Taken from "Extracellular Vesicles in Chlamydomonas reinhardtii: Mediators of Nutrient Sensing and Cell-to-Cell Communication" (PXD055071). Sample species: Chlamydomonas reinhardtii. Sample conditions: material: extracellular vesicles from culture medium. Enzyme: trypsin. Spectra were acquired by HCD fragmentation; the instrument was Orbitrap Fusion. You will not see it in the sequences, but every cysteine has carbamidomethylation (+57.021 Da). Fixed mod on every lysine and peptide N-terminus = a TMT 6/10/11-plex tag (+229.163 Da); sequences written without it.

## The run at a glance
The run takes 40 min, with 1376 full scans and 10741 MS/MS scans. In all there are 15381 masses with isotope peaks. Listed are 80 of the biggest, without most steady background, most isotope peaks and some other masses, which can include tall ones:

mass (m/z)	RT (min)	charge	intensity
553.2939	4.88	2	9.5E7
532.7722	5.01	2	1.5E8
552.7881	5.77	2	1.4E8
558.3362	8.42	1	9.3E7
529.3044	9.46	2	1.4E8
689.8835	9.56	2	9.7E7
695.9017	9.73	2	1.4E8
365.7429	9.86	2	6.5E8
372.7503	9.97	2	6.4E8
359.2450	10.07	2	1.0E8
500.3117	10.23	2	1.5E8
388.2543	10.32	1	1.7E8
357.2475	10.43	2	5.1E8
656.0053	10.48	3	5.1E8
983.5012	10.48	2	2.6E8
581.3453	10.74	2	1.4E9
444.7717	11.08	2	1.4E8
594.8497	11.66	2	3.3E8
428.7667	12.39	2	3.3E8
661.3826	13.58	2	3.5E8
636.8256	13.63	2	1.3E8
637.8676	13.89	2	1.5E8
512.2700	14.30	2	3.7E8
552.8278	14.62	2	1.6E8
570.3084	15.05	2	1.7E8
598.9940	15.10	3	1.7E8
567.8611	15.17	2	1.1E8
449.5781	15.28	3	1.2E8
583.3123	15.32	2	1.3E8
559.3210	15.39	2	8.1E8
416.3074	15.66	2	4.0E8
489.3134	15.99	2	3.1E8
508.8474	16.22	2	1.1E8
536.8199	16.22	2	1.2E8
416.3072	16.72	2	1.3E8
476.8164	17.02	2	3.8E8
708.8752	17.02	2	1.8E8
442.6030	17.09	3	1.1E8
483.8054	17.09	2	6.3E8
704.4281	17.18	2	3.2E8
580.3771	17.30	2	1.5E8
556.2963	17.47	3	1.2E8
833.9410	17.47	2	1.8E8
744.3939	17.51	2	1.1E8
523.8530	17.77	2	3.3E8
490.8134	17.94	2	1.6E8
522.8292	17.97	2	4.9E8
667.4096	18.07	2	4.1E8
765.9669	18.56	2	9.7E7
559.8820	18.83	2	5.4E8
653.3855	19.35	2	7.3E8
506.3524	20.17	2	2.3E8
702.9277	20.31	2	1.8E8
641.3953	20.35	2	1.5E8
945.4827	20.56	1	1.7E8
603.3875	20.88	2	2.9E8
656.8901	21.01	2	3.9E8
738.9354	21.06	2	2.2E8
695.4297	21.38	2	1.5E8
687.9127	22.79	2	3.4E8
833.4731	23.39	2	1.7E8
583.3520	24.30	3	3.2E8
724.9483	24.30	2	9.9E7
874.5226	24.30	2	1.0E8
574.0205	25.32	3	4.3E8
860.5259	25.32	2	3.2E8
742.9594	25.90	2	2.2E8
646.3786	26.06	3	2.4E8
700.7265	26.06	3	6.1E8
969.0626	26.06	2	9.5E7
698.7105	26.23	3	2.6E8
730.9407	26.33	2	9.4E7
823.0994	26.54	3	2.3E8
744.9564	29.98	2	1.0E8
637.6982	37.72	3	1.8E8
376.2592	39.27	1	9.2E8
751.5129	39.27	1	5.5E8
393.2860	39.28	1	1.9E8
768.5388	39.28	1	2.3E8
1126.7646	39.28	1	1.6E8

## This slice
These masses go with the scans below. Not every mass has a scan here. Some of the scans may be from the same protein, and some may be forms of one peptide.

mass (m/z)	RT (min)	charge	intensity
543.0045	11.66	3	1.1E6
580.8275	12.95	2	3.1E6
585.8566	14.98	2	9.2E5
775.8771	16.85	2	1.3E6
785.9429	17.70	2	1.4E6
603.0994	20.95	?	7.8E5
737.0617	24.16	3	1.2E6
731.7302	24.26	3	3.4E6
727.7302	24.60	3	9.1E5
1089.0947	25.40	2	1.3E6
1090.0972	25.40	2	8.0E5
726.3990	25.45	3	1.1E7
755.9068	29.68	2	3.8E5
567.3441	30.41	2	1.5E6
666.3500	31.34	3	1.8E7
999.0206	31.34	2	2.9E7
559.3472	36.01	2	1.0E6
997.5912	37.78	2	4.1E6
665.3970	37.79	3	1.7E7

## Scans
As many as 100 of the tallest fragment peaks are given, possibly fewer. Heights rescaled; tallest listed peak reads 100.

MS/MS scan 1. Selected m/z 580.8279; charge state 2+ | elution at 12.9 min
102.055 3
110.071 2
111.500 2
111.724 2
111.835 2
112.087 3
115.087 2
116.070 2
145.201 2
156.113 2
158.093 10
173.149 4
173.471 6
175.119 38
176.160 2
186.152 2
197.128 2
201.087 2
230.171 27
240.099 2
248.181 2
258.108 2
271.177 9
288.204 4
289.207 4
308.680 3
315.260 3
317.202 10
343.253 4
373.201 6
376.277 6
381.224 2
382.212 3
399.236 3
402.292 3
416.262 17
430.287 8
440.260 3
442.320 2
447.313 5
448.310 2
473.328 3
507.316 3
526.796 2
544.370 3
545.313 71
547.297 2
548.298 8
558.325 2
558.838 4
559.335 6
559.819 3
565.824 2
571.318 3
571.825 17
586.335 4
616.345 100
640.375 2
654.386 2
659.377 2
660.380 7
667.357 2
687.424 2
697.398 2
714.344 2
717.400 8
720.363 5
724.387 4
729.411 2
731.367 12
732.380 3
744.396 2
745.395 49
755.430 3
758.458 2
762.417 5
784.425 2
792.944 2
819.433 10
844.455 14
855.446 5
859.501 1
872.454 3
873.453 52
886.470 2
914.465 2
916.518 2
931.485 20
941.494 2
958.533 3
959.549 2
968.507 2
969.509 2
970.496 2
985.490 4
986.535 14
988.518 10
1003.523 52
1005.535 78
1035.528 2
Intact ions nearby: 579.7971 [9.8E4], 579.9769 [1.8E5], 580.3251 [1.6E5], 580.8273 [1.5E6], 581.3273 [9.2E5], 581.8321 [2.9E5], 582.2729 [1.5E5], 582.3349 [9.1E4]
What it could be:
1) SLDAEQIR: firm
Protein: Kinesin-like protein (FLA8, A7LGV1)
Fragment matches: 102.055 immonium E | 112.087 immonium R-NH3 | 158.093 y1-NH3 | 175.119 y1 | 201.087 AE internal | 230.171 intact tag | 240.099 EQ-H2O internal | 258.108 EQ internal | 271.177 y2-NH3 | 288.204 y2 | 289.207 a1 | 317.202 b1 | 399.236 y3-NH3 | 402.292 a2 | 416.262 y3 | 430.287 b2 | 545.313 b3 | 571.825 prec-H2O 2+ | 616.345 b4 | 714.344 y6-NH3 | 717.400 a5 | 731.367 y6 | 745.395 b5 | 844.455 y7 | 855.446 b6-H2O | 873.453 b6 | 969.509 b7-NH3 | 986.535 b7

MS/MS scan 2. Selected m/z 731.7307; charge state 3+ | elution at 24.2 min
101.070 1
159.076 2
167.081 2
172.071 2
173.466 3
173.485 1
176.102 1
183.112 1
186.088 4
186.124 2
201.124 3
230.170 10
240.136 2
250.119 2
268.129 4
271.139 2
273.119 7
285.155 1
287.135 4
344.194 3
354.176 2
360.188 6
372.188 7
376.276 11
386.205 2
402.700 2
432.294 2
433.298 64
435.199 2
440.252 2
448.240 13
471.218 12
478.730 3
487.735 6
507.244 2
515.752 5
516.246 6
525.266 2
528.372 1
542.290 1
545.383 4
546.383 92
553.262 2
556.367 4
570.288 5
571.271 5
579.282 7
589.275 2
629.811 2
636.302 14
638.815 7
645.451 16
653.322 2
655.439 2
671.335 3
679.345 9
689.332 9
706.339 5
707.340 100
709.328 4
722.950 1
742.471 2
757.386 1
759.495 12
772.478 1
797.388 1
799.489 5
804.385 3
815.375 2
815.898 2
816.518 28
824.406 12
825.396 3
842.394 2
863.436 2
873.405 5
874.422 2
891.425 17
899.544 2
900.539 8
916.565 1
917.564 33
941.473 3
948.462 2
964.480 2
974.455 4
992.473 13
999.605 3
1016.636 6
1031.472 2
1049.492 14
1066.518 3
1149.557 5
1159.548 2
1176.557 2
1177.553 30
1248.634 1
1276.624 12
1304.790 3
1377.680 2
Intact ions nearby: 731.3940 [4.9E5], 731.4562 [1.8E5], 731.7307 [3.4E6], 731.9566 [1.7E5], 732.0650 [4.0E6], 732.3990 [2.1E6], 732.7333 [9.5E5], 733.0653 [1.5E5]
What it could be:
1) W[+31.9898]MGAPSTGQVTGNVLGK: good
Protein: Uncharacterized protein (CHLRE_02g102050v5, A0A2K3E2D1)
Fragment matches: 101.070 immonium Q | 159.076 TG internal | 172.071 GN internal | 183.112 VT-H2O internal | 186.088 GQ internal | 201.124 VT internal | 230.170 intact tag | 271.139 GNV internal | 273.119 TGN internal | 285.155 GQV internal | 287.135 TGQ internal | 372.188 VTGN internal | 376.276 y1 | 386.205 TGQV internal | 433.298 y2 | 448.240 b1 | 471.218 PSTGQ internal | 528.372 y3-H2O | 546.383 y3 | 570.288 PSTGQV internal | 579.282 b2 | 636.302 b3 | 645.451 y4 | 679.345 a4 | 689.332 b4-H2O | 707.340 b4 | 742.471 y5-NH3 | 759.495 y5 | 799.489 y6-NH3 | 804.385 b5 | 816.518 y6 | 863.436 a6 | 891.425 b6 | 900.539 y7-NH3 | 917.564 y7 | 964.480 a7 | 974.455 b7-H2O | 992.473 b7 | 999.605 y8-NH3 | 1016.636 y8 | 1049.492 b8 | 1149.557 a9 | 1159.548 b9-H2O | 1177.553 b9 | 1248.634 a10 | 1276.624 b10 | 1377.680 b11

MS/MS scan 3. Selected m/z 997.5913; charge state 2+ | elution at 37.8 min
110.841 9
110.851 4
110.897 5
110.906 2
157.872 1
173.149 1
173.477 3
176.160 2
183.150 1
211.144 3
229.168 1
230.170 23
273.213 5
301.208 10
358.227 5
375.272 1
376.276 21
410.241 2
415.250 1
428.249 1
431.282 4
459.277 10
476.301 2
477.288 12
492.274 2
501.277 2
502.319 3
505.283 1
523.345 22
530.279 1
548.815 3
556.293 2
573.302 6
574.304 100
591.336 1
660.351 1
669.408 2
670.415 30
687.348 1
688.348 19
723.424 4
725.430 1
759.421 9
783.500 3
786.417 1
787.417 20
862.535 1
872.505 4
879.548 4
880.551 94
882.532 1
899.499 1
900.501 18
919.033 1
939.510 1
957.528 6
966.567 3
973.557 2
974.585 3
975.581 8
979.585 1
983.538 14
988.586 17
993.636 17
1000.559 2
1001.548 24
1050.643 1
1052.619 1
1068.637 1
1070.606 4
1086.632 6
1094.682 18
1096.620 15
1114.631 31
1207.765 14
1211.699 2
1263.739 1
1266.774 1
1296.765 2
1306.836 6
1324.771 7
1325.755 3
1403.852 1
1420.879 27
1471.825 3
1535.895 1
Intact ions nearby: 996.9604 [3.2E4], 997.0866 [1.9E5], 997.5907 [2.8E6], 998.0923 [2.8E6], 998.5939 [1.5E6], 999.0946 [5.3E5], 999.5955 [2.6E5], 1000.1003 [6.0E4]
What it could be:
1) AGTN[+0.9840]NVLTLPIFFK: firm
Protein: Uncharacterized protein (CHLRE_02g102050v5, A0A2K3E2D1)
Fragment matches: 183.150 LP-CO internal | 211.144 LP internal | 230.170 intact tag | 273.213 a1 | 301.208 b1 | 358.227 b2 | 376.276 y1 | 428.249 NVLT internal | 431.282 a3 | 459.277 b3 | 505.283 PIFF internal | 523.345 y2 | 556.293 b4-H2O | 574.304 b4 | 660.351 a5 | 670.415 y3 | 688.348 b5 | 759.421 a6 | 783.500 y4 | 787.417 b6 | 872.505 a7 | 880.551 y5 | 900.501 b7 | 973.557 a8 | 983.538 b8-H2O | 988.586 prec-H2O 2+ | 993.636 y6 | 1001.548 b8 | 1086.632 a9 | 1094.682 y7 | 1096.620 b9-H2O | 1114.631 b9 | 1207.765 y8 | 1306.836 y9 | 1324.771 b11 | 1403.852 y10-NH3 | 1420.879 y10 | 1535.895 y11

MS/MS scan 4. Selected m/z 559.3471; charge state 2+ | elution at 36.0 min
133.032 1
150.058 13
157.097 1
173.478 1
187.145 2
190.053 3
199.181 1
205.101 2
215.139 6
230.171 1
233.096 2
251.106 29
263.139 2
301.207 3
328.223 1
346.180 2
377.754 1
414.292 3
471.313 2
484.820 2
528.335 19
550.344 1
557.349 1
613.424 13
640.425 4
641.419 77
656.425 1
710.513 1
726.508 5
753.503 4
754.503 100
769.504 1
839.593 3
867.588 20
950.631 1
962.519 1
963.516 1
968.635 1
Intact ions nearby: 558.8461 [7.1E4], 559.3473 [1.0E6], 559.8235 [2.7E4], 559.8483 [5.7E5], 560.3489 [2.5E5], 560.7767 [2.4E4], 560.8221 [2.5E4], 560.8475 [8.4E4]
What it could be:
1) ALGGILITM: firm
Protein: Uncharacterized protein (CHLRE_02g102050v5, A0A2K3E2D1)
Fragment matches: 150.058 y1 | 187.145 IT-CO internal | 215.139 IT internal | 230.171 intact tag | 233.096 y2-H2O | 251.106 y2 | 301.207 b1 | 328.223 LIT internal | 346.180 y3-H2O | 414.292 b2 | 471.313 b3 | 528.335 b4 | 550.344 prec-H2O 2+ | 613.424 a5 | 641.419 b5 | 726.508 a6 | 754.503 b6 | 839.593 a7 | 867.588 b7 | 950.631 b8-H2O | 968.635 b8

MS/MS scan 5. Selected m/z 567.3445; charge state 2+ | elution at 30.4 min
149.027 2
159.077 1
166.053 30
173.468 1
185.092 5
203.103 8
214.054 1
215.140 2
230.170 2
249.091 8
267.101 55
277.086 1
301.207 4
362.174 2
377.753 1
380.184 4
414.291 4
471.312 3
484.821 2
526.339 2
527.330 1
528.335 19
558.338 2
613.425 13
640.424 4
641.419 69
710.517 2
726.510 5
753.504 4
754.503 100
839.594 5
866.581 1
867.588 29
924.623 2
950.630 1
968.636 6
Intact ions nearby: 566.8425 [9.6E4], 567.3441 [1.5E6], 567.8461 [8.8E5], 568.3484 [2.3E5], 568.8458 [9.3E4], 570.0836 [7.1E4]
Compared with scan 4, this peptide measures about 15.99 Da heavier. The peaks in common include scan 4's b1, b2, b3, b4, b5, b6, b7 and b8. Moved by the same mass: that scan's y1 to 166.053, y2 to 267.101.
What it could be:
1) ALGGILITM[+15.9949]: firm
Protein: Uncharacterized protein (CHLRE_02g102050v5, A0A2K3E2D1)
Fragment matches: 166.053 y1 | 203.103 y2-CH4SO | 215.140 IT internal | 230.170 intact tag | 249.091 y2-H2O | 267.101 y2 | 301.207 b1 | 362.174 y3-H2O | 380.184 y3 | 414.291 b2 | 471.312 b3 | 528.335 b4 | 558.338 prec-H2O 2+ | 613.425 a5 | 641.419 b5 | 726.510 a6 | 754.503 b6 | 839.594 a7 | 867.588 b7 | 950.630 b8-H2O | 968.636 b8

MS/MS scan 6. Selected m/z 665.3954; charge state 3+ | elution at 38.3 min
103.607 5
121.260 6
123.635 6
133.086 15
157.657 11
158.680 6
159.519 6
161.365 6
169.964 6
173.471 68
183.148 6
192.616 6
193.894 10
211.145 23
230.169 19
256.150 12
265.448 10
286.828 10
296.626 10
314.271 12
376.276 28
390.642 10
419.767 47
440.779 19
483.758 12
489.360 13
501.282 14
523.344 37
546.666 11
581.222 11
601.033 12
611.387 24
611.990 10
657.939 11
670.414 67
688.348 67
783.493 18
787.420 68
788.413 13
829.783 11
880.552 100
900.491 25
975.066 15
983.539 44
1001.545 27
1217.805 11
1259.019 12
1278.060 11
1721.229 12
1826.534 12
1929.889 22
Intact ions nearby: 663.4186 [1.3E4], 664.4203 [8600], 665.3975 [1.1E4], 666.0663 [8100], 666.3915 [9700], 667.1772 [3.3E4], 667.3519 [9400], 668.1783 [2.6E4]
Same neutral mass as scan 3, at another charge. A modification may sit on another residue here, which would move the fragments between the two sites. Shared peaks include scan 3's b6, b7, b8, y1, y2, y3, y4 and y5.
What it could be:
1) AGTNN[+0.9840]VLTLPIFFK: tentative
2) AGTN[+0.9840]NVLTLPIFFK: speculative
Same sequence; the site is what is uncertain.
Protein: Uncharacterized protein (CHLRE_02g102050v5, A0A2K3E2D1)
Fragment matches under the best match: 183.148 LP-CO internal | 211.145 LP internal | 230.169 intact tag | 376.276 y1 | 440.779 y5 2+ | 523.344 y2 | 670.414 y3 | 688.348 b5 | 783.493 y4 | 787.420 b6 | 880.552 y5 | 900.491 b7 | 983.539 b8-H2O | 1001.545 b8

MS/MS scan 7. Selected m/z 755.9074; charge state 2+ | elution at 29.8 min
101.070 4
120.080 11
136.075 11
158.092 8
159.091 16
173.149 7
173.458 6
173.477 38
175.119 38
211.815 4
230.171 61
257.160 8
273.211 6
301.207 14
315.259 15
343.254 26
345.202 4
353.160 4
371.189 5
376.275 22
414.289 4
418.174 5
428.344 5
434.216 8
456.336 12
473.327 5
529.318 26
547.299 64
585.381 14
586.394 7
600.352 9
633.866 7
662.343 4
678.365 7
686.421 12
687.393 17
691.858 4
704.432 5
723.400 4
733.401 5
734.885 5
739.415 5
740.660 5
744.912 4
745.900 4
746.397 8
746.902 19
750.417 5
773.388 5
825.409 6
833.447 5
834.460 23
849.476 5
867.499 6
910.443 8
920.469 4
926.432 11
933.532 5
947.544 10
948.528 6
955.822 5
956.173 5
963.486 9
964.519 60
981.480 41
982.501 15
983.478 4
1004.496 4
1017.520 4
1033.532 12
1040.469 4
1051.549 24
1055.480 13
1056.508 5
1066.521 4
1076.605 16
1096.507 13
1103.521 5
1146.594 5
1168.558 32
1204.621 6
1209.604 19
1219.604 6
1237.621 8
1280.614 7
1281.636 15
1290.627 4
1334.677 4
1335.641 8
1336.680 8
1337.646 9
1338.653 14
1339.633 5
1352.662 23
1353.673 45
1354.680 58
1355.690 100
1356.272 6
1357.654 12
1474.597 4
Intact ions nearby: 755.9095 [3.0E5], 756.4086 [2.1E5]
What it could be:
1) ALDASFLEQMR at M+1: good
Protein: Kinesin-like protein (FLA8, A7LGV1)
Fragment matches: 101.070 immonium Q | 120.080 immonium F | 158.092 y1-NH3 | 175.119 y1 | 230.171 intact tag | 273.211 a1 | 301.207 b1 | 371.189 LEQ internal | 414.289 b2 | 434.216 y3 | 529.318 b3 | 600.352 b4 | 687.393 b5 | 746.397 prec-H2O 2+ | 746.902 prec-NH3 2+ | 834.460 b6 | 910.443 y7 | 947.544 b7 | 963.486 y8-H2O | 981.480 y8 | 1096.507 y9 | 1204.621 b9 | 1209.604 y10

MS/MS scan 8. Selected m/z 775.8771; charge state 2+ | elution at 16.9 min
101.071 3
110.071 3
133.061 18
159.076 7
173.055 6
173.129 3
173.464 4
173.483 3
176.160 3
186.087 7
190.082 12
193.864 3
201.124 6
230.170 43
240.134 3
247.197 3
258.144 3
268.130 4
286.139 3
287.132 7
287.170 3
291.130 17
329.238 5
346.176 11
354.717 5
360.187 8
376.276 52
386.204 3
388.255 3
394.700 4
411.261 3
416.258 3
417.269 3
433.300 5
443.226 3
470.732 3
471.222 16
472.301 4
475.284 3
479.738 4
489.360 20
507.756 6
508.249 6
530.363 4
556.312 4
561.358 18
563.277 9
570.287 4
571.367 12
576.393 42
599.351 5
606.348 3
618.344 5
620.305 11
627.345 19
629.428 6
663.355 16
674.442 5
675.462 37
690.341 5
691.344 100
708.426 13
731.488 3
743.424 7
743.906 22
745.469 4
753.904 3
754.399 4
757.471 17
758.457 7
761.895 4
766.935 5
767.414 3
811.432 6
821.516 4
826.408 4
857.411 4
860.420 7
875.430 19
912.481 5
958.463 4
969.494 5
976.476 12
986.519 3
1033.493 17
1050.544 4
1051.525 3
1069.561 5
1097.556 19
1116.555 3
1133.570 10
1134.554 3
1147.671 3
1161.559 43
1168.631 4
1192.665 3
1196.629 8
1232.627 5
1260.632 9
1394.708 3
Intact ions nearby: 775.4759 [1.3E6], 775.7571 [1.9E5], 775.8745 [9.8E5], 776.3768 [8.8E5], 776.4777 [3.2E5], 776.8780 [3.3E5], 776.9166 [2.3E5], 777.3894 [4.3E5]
What it could be:
1) WM[+15.9949]GAPSTGQVTGN: good
2) W[+15.9949]MGAPSTGQVTGN: speculative
Same sequence; the site is what is uncertain.
Protein: Uncharacterized protein (CHLRE_02g102050v5, A0A2K3E2D1)
Fragment matches under the best match: 101.071 immonium Q | 133.061 y1 | 173.055 y2-NH3 | 190.082 y2 | 230.170 intact tag | 240.134 VTG-H2O internal | 258.144 VTG internal | 268.130 PST-H2O internal | 286.139 PST internal | 291.130 y3 | 386.204 TGQV internal | 388.255 a1 | 471.222 PSTGQ internal | 556.312 b3-CH4SO | 563.277 b2 | 570.287 PSTGQV internal | 620.305 b3 | 627.345 b4-CH4SO | 691.344 b4 | 811.432 b6-CH4SO | 857.411 b6-H2O | 860.420 y9 | 875.430 b6 | 912.481 b7-CH4SO | 958.463 b7-H2O | 969.494 b8-CH4SO | 976.476 b7 | 1033.493 b8 | 1097.556 b9-CH4SO | 1161.559 b9 | 1196.629 b10-CH4SO | 1232.627 a10 | 1260.632 b10

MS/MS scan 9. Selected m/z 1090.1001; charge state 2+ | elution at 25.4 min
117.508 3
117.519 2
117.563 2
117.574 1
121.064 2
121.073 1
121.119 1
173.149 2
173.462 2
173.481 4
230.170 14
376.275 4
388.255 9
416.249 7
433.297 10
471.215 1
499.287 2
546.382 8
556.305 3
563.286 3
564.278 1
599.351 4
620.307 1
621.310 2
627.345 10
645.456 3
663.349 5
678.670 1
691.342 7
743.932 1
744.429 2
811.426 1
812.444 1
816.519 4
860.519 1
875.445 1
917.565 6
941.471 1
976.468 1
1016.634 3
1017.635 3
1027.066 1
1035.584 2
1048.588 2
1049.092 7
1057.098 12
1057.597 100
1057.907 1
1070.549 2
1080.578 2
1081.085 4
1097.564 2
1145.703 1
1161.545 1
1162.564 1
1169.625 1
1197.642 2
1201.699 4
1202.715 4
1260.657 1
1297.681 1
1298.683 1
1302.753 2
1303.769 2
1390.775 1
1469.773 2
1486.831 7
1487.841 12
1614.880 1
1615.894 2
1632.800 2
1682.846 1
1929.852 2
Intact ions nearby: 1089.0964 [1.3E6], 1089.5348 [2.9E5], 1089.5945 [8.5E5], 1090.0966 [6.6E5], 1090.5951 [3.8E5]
What it could be:
1) WM[+15.9949]GAPSTGQVTGNVLGK at M+2: firm
Protein: Uncharacterized protein (CHLRE_02g102050v5, A0A2K3E2D1)
Fragment matches: 230.170 intact tag | 376.275 y1 | 388.255 a1 | 416.249 b1 | 433.297 y2 | 499.287 b2-CH4SO | 546.382 y3 | 556.305 b3-CH4SO | 563.286 b2 | 620.307 b3 | 621.310 b3 iso1 | 627.345 b4-CH4SO | 645.456 y4 | 663.349 a4 | 691.342 b4 | 743.932 y13 2+ | 744.429 y13 2+ iso1 | 811.426 b6-CH4SO | 816.519 y6 | 875.445 b6 | 917.565 y7 | 976.468 b7 | 1016.634 y8 | 1017.635 y8 iso1 | 1057.098 prec-CH4SO 2+ | 1057.597 prec-CH4SO 2+ iso1 | 1080.578 prec-NH3 2+ | 1081.085 prec-NH3 2+ iso1 | 1097.564 b9-CH4SO | 1161.545 b9 | 1201.699 y10 | 1297.681 b11-CH4SO | 1298.683 b11-CH4SO iso1 | 1302.753 y11 | 1486.831 y13 | 1487.841 y13 iso1 | 1614.880 y15 | 1615.894 y15 iso1

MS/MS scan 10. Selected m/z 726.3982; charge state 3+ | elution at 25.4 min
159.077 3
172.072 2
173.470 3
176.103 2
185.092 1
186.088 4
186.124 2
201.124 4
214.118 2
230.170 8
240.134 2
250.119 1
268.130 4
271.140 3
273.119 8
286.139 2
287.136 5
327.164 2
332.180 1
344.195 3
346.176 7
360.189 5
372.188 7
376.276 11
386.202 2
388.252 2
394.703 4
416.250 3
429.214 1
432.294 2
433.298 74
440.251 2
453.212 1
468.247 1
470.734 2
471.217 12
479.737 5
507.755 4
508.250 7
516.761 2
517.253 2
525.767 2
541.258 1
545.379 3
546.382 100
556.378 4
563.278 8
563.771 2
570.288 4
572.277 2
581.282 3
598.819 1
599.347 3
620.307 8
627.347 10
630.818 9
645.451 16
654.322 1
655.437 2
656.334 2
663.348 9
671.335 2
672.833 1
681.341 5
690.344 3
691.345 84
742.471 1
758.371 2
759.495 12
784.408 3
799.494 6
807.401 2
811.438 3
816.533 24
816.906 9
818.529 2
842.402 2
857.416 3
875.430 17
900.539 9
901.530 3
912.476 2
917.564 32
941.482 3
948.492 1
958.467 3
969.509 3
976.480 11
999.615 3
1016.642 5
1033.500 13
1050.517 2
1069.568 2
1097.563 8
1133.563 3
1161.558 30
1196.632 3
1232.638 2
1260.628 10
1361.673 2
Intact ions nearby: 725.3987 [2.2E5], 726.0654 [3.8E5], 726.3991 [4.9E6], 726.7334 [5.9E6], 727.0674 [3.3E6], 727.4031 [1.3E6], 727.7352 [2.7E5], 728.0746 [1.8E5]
Relative to scan 8, this peptide measures about 626.43 Da heavier. Recurring here: scan 8's b3, b4, b6, b7, b8, b9 and b10. Moved by the same mass: scan 8's y1 to 759.495 (y5 here), y3 to 917.564 (y7 here).
What it could be:
1) WM[+15.9949]GAPSTGQVTGNVLGK: firm
Protein: Uncharacterized protein (CHLRE_02g102050v5, A0A2K3E2D1)
Fragment matches: 159.077 TG internal | 172.072 GN internal | 185.092 PS internal | 186.088 GQ internal | 186.124 NV-CO internal | 201.124 VT internal | 214.118 NV internal | 230.170 intact tag | 268.130 PST-H2O internal | 271.140 GNV internal | 273.119 TGN internal | 286.139 PST internal | 287.136 TGQ internal | 372.188 VTGN internal | 376.276 y1 | 386.202 TGQV internal | 388.252 a1 | 416.250 b1 | 433.298 y2 | 546.382 y3 | 570.288 PSTGQV internal | 620.307 b3 | 627.347 b4-CH4SO | 645.451 y4 | 663.348 a4 | 691.345 b4 | 742.471 y5-NH3 | 759.495 y5 | 799.494 y6-NH3 | 857.416 b6-H2O | 875.430 b6 | 900.539 y7-NH3 | 912.476 b7-CH4SO | 917.564 y7 | 958.467 b7-H2O | 976.480 b7 | 999.615 y8-NH3 | 1016.642 y8 | 1033.500 b8 | 1097.563 b9-CH4SO | 1133.563 a9 | 1161.558 b9 | 1196.632 b10-CH4SO | 1232.638 a10 | 1260.628 b10 | 1361.673 b11

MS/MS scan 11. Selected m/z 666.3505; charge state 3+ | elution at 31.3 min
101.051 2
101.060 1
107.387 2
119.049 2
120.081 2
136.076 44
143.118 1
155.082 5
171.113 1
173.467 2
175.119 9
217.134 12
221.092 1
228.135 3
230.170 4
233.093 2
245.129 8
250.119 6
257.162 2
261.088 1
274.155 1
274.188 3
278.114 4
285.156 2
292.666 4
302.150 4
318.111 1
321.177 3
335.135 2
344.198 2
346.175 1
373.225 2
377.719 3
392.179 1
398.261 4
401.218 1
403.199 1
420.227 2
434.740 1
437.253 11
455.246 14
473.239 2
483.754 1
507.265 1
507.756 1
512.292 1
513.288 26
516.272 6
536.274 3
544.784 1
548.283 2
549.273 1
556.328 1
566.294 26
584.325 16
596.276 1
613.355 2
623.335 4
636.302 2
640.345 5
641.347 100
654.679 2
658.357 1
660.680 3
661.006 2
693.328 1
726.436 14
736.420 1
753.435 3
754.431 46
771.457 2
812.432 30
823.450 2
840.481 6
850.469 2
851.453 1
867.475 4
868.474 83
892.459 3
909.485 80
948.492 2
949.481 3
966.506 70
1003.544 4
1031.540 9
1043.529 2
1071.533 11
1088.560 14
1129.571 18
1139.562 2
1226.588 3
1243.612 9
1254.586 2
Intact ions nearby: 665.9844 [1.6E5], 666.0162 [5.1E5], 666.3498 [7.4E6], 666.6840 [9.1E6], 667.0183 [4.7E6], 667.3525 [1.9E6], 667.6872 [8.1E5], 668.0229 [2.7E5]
What it could be:
1) PADAGLNYGPFVEYVR: firm
Protein: Uncharacterized protein (CHLRE_02g102050v5, A0A2K3E2D1)
Fragment matches: 120.081 immonium F | 136.076 immonium Y | 143.118 GL-CO internal | 155.082 GP internal | 171.113 GL internal | 175.119 y1 | 217.134 PF-CO internal | 221.092 YG internal | 228.135 LN internal | 230.170 intact tag | 245.129 PF internal | 250.119 NY-CO internal | 257.162 y2-NH3 | 274.188 y2 | 278.114 NY internal | 285.156 GLN internal | 302.150 GPF internal | 335.135 NYG internal | 344.198 PFV internal | 392.179 VEY internal | 398.261 b2 | 401.218 GPFV internal | 420.227 y3-NH3 | 437.253 y3 | 455.246 y7 2+ | 473.239 PFVE internal | 483.754 y8 2+ | 513.288 b3 | 548.283 y4-H2O | 549.273 y4-NH3 | 556.328 a4 | 566.294 y4 | 584.325 b4 | 613.355 a5 | 623.335 b5-H2O | 636.302 PFVEY internal | 641.347 b5 | 660.680 prec-NH3 3+ | 726.436 a6 | 736.420 b6-H2O | 754.431 b6 | 812.432 y6 | 840.481 a7 | 850.469 b7-H2O | 851.453 b7-NH3 | 868.474 b7 | 892.459 y7-NH3 | 909.485 y7 | 948.492 y8-H2O | 949.481 y8-NH3 | 966.506 y8 | 1003.544 a8 | 1031.540 b8 | 1071.533 b9-NH3 | 1088.560 b9 | 1129.571 y9 | 1226.588 y10-NH3 | 1243.612 y10

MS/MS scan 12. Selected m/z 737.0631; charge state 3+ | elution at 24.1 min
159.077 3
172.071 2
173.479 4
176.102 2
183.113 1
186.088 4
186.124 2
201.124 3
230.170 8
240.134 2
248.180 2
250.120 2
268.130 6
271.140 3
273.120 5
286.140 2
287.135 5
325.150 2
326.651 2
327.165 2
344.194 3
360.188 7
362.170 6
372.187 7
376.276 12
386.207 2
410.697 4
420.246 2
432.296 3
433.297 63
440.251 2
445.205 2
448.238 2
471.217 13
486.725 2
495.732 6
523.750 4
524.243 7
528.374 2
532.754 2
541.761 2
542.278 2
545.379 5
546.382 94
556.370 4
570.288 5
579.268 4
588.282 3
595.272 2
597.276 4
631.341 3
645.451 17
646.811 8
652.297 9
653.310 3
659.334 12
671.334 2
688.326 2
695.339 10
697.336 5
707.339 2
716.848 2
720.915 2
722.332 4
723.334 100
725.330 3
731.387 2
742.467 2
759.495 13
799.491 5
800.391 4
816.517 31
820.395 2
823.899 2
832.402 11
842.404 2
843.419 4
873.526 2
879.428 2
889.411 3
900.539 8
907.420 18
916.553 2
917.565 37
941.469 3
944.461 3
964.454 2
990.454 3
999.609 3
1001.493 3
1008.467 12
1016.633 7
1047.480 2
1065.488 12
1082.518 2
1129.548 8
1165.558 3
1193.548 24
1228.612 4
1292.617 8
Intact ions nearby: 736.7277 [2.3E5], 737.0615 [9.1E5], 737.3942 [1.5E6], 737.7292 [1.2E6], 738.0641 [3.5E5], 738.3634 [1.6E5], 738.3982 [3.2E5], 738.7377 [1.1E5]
Relative to scan 2, this peptide measures about 16.00 Da heavier. Recurring here: that scan's y1, y2, y3, y4, y5, y6, y7 and y8. Shifted by that mass: scan 2's b2 to 595.272, b3 to 652.297, b4 to 723.334, b5 to 820.395, b6 to 907.420.
What it could be:
1) W[+31.9898]M[+15.9949]GAPSTGQVTGNVLGK: good
Protein: Uncharacterized protein (CHLRE_02g102050v5, A0A2K3E2D1)
Fragment matches: 159.077 TG internal | 172.071 GN internal | 183.113 VT-H2O internal | 186.088 GQ internal | 201.124 VT internal | 230.170 intact tag | 268.130 PST-H2O internal | 271.140 GNV internal | 273.120 TGN internal | 286.140 PST internal | 287.135 TGQ internal | 372.187 VTGN internal | 376.276 y1 | 386.207 TGQV internal | 420.246 a1 | 433.297 y2 | 448.238 b1 | 471.217 PSTGQ internal | 528.374 y3-H2O | 546.382 y3 | 570.288 PSTGQV internal | 595.272 b2 | 645.451 y4 | 652.297 b3 | 659.334 b4-CH4SO | 695.339 a4 | 723.334 b4 | 731.387 prec-NH3 3+ | 742.467 y5-NH3 | 759.495 y5 | 799.491 y6-NH3 | 816.517 y6 | 820.395 b5 | 843.419 b6-CH4SO | 879.428 a6 | 889.411 b6-H2O | 900.539 y7-NH3 | 907.420 b6 | 917.565 y7 | 990.454 b7-H2O | 999.609 y8-NH3 | 1001.493 b8-CH4SO | 1008.467 b7 | 1016.633 y8 | 1047.480 b8-H2O | 1065.488 b8 | 1129.548 b9-CH4SO | 1165.558 a9 | 1193.548 b9 | 1228.612 b10-CH4SO | 1292.617 b10

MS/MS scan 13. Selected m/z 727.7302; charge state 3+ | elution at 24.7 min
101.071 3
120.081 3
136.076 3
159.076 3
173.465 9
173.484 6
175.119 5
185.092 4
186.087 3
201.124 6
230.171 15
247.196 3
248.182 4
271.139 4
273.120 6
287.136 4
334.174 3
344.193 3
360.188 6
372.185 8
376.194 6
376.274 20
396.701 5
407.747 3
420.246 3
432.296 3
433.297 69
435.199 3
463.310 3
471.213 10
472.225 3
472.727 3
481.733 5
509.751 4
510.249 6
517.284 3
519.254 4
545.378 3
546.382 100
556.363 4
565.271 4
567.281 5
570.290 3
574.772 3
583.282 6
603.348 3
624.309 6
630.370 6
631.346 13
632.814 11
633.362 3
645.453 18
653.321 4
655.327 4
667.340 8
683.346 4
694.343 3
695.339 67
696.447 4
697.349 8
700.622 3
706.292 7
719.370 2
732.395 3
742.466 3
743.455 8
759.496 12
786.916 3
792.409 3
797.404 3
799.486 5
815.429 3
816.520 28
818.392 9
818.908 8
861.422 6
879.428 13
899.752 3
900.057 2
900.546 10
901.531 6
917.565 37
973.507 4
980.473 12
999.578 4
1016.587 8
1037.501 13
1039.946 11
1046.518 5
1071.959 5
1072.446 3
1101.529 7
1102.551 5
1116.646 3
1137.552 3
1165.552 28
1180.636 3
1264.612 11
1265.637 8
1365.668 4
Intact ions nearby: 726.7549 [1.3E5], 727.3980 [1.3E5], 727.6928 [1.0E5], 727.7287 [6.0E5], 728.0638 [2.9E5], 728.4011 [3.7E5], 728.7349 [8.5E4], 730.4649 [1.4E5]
Against scan 10, the neutral mass is about 4.00 Da heavier. The peaks in common include that scan's y1, y2, y3, y4, y5 and y7. Shifted by that mass: scan 10's b1 to 420.246, b3 to 624.309, b4 to 695.339, b6 to 879.428, b7 to 980.473.
What it could be:
1) W[+3.9949]M[+15.9949]GAPSTGQVTGNVLGK: good
Protein: Uncharacterized protein (CHLRE_02g102050v5, A0A2K3E2D1)
Fragment matches: 101.071 immonium Q | 159.076 TG internal | 185.092 PS internal | 186.087 GQ internal | 201.124 VT internal | 230.171 intact tag | 271.139 GNV internal | 273.120 TGN internal | 287.136 TGQ internal | 376.274 y1 | 420.246 b1 | 433.297 y2 | 546.382 y3 | 567.281 b2 | 570.290 PSTGQV internal | 624.309 b3 | 631.346 b4-CH4SO | 645.453 y4 | 695.339 b4 | 742.466 y5-NH3 | 759.496 y5 | 799.486 y6-NH3 | 815.429 b6-CH4SO | 816.520 y6 | 861.422 b6-H2O | 879.428 b6 | 900.546 y7-NH3 | 917.565 y7 | 980.473 b7 | 1037.501 b8 | 1137.552 a9 | 1165.552 b9 | 1264.612 b10 | 1365.668 b11

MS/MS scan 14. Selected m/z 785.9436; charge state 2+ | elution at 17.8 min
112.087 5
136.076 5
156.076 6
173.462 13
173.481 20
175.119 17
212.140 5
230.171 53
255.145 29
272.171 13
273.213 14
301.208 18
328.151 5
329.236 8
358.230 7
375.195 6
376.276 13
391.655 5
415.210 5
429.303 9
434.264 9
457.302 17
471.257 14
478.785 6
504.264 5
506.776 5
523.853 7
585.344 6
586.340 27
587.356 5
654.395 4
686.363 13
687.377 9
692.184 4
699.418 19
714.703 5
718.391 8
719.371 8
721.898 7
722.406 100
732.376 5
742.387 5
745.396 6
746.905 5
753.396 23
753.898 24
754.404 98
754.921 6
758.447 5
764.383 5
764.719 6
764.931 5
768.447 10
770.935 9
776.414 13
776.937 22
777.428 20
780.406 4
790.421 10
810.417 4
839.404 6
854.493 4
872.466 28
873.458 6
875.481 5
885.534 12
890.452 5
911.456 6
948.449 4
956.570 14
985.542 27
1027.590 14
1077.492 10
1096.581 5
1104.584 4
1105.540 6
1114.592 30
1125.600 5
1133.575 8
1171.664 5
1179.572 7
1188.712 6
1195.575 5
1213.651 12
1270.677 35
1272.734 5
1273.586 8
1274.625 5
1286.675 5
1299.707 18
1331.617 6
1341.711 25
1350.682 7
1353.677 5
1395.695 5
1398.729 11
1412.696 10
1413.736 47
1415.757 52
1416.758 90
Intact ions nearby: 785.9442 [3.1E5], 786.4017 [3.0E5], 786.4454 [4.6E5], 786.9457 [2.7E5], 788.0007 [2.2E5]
What it could be:
1) AGVELSVAASGQPR: firm
Protein: Uncharacterized protein (CHLRE_02g102050v5, A0A2K3E2D1)
Fragment matches: 112.087 immonium R-NH3 | 175.119 y1 | 230.171 intact tag | 255.145 y2-NH3 | 272.171 y2 | 273.213 a1 | 301.208 b1 | 358.230 b2 | 429.303 a3 | 457.302 b3 | 586.340 b4 | 686.363 y7 | 699.418 b5 | 768.447 b6-H2O | 776.937 prec-H2O 2+ | 777.428 prec-NH3 2+ | 872.466 y9 | 885.534 b7 | 956.570 b8 | 985.542 y10 | 1027.590 b9 | 1096.581 y11-H2O | 1114.592 y11 | 1171.664 b11 | 1213.651 y12 | 1270.677 y13 | 1299.707 b12

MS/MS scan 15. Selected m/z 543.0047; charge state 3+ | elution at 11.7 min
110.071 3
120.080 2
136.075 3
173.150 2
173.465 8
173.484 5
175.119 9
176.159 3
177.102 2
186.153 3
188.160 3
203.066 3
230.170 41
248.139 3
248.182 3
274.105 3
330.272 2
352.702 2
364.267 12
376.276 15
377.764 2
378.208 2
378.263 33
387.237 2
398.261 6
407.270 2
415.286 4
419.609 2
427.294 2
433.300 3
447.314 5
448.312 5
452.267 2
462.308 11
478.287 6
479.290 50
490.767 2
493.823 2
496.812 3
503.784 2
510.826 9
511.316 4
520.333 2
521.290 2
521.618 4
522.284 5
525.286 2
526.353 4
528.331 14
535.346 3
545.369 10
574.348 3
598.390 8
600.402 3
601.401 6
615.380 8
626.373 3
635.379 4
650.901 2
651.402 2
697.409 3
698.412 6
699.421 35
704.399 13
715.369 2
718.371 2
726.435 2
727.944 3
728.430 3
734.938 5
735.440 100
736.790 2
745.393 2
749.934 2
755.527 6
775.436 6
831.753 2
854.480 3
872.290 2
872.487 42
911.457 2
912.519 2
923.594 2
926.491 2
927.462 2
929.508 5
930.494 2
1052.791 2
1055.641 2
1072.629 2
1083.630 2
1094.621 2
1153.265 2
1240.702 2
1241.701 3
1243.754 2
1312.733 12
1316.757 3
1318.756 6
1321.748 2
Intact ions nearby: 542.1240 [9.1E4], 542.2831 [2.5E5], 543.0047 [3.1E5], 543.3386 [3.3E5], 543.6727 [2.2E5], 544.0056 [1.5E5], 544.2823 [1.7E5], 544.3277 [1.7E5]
What it could be:
1) PAKPACPAK: firm
Protein: Uncharacterized protein (CHLRE_02g102050v5, A0A2K3E2D1)
Fragment matches: 230.170 intact tag | 352.702 y4 2+ | 376.276 y1 | 378.263 b3 2+ | 398.261 b2 | 447.314 y2 | 462.308 b5 2+ | 526.353 y3-H2O | 615.380 y7 2+ | 626.373 b8 2+ | 650.901 y8 2+ | 651.402 y8 2+ iso1 | 704.399 y4 | 755.527 b3 | 775.436 y5 | 872.487 y6 | 1055.641 a6 | 1083.630 b6

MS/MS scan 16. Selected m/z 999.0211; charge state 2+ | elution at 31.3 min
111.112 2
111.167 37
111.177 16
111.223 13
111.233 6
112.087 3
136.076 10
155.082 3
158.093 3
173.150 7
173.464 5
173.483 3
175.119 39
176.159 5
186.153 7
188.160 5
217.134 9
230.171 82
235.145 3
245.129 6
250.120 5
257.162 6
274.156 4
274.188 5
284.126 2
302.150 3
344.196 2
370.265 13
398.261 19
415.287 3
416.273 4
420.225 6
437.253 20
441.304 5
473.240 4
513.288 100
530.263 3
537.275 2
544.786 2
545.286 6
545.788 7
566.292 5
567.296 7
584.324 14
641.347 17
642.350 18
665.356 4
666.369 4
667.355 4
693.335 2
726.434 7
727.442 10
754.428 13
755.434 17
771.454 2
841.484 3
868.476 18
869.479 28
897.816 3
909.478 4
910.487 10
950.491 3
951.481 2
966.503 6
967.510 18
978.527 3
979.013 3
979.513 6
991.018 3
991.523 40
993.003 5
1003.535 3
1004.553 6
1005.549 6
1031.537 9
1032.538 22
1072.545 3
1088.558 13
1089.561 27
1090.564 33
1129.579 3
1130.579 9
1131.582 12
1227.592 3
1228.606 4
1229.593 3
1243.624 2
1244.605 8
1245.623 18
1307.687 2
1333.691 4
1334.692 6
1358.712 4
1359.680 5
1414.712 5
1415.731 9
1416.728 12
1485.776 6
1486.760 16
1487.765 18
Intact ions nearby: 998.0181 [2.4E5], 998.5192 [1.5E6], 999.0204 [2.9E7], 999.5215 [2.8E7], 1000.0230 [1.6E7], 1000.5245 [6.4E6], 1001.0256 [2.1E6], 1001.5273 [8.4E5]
Same neutral mass as scan 11, at another charge and at about the same time. Recurring here: scan 11's y1, y2, y3, y4, y7, y8, y9 and y10.
What it could be:
1) PADAGLNYGPFVEYVR: firm
Protein: Uncharacterized protein (CHLRE_02g102050v5, A0A2K3E2D1)
Fragment matches: 112.087 immonium R-NH3 | 136.076 immonium Y | 158.093 y1-NH3 | 175.119 y1 | 230.171 intact tag | 257.162 y2-NH3 | 274.188 y2 | 302.150 GPF internal | 344.196 PFV internal | 370.265 a2 | 398.261 b2 | 420.225 y3-NH3 | 437.253 y3 | 473.240 PFVE internal | 513.288 b3 | 566.292 y4 | 584.324 b4 | 641.347 b5 | 665.356 y5 | 726.434 a6 | 754.428 b6 | 868.476 b7 | 909.478 y7 | 966.503 y8 | 1003.535 a8 | 1031.537 b8 | 1088.558 b9 | 1129.579 y9 | 1243.624 y10 | 1414.712 b12-NH3

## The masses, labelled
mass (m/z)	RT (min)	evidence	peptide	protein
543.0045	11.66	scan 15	PAKPACPAK	Uncharacterized protein (A0A2K3E2D1)
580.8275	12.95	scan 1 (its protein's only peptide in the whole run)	SLDAEQIR	FLA8 (rests on one peptide)
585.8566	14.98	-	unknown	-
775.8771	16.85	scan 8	WM[+15.9949]GAPSTGQVTGN (site uncertain)	Uncharacterized protein (A0A2K3E2D1)
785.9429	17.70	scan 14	AGVELSVAASGQPR	Uncharacterized protein (A0A2K3E2D1)
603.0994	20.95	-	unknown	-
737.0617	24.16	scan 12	W[+31.9898]M[+15.9949]GAPSTGQVTGNVLGK	Uncharacterized protein (A0A2K3E2D1)
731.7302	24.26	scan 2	W[+31.9898]MGAPSTGQVTGNVLGK	Uncharacterized protein (A0A2K3E2D1)
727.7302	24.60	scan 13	W[+3.9949]M[+15.9949]GAPSTGQVTGNVLGK	Uncharacterized protein (A0A2K3E2D1)
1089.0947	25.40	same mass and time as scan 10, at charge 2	WM[+15.9949]GAPSTGQVTGNVLGK	Uncharacterized protein (A0A2K3E2D1)
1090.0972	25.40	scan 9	WM[+15.9949]GAPSTGQVTGNVLGK at M+2	Uncharacterized protein (A0A2K3E2D1)
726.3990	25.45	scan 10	WM[+15.9949]GAPSTGQVTGNVLGK	Uncharacterized protein (A0A2K3E2D1)
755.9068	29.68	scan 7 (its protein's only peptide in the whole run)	ALDASFLEQMR at M+1	FLA8 (rests on one peptide)
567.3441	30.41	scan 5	ALGGILITM[+15.9949]	Uncharacterized protein (A0A2K3E2D1)
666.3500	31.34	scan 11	PADAGLNYGPFVEYVR	Uncharacterized protein (A0A2K3E2D1)
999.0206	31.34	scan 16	PADAGLNYGPFVEYVR	Uncharacterized protein (A0A2K3E2D1)
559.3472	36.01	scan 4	ALGGILITM	Uncharacterized protein (A0A2K3E2D1)
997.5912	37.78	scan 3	AGTN[+0.9840]NVLTLPIFFK	Uncharacterized protein (A0A2K3E2D1)
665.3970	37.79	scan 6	AGTNN[+0.9840]VLTLPIFFK (site uncertain)	Uncharacterized protein (A0A2K3E2D1)

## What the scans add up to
- Scans 1 and 7: 2 peptides of Kinesin-like protein (FLA8, A7LGV1). These scans cover residues 395-405 and 476-483 of its 768 residues.
- Scans 2, 3, 4, 5, 6, 8, 9, 10, 11, 12, 13, 14, 15 and 16: 7 peptides of Uncharacterized protein (CHLRE_02g102050v5, A0A2K3E2D1). These scans cover residues 63-76, 712-720, 730-743, 769-785, 833-841 and 844-859 of its 883 residues.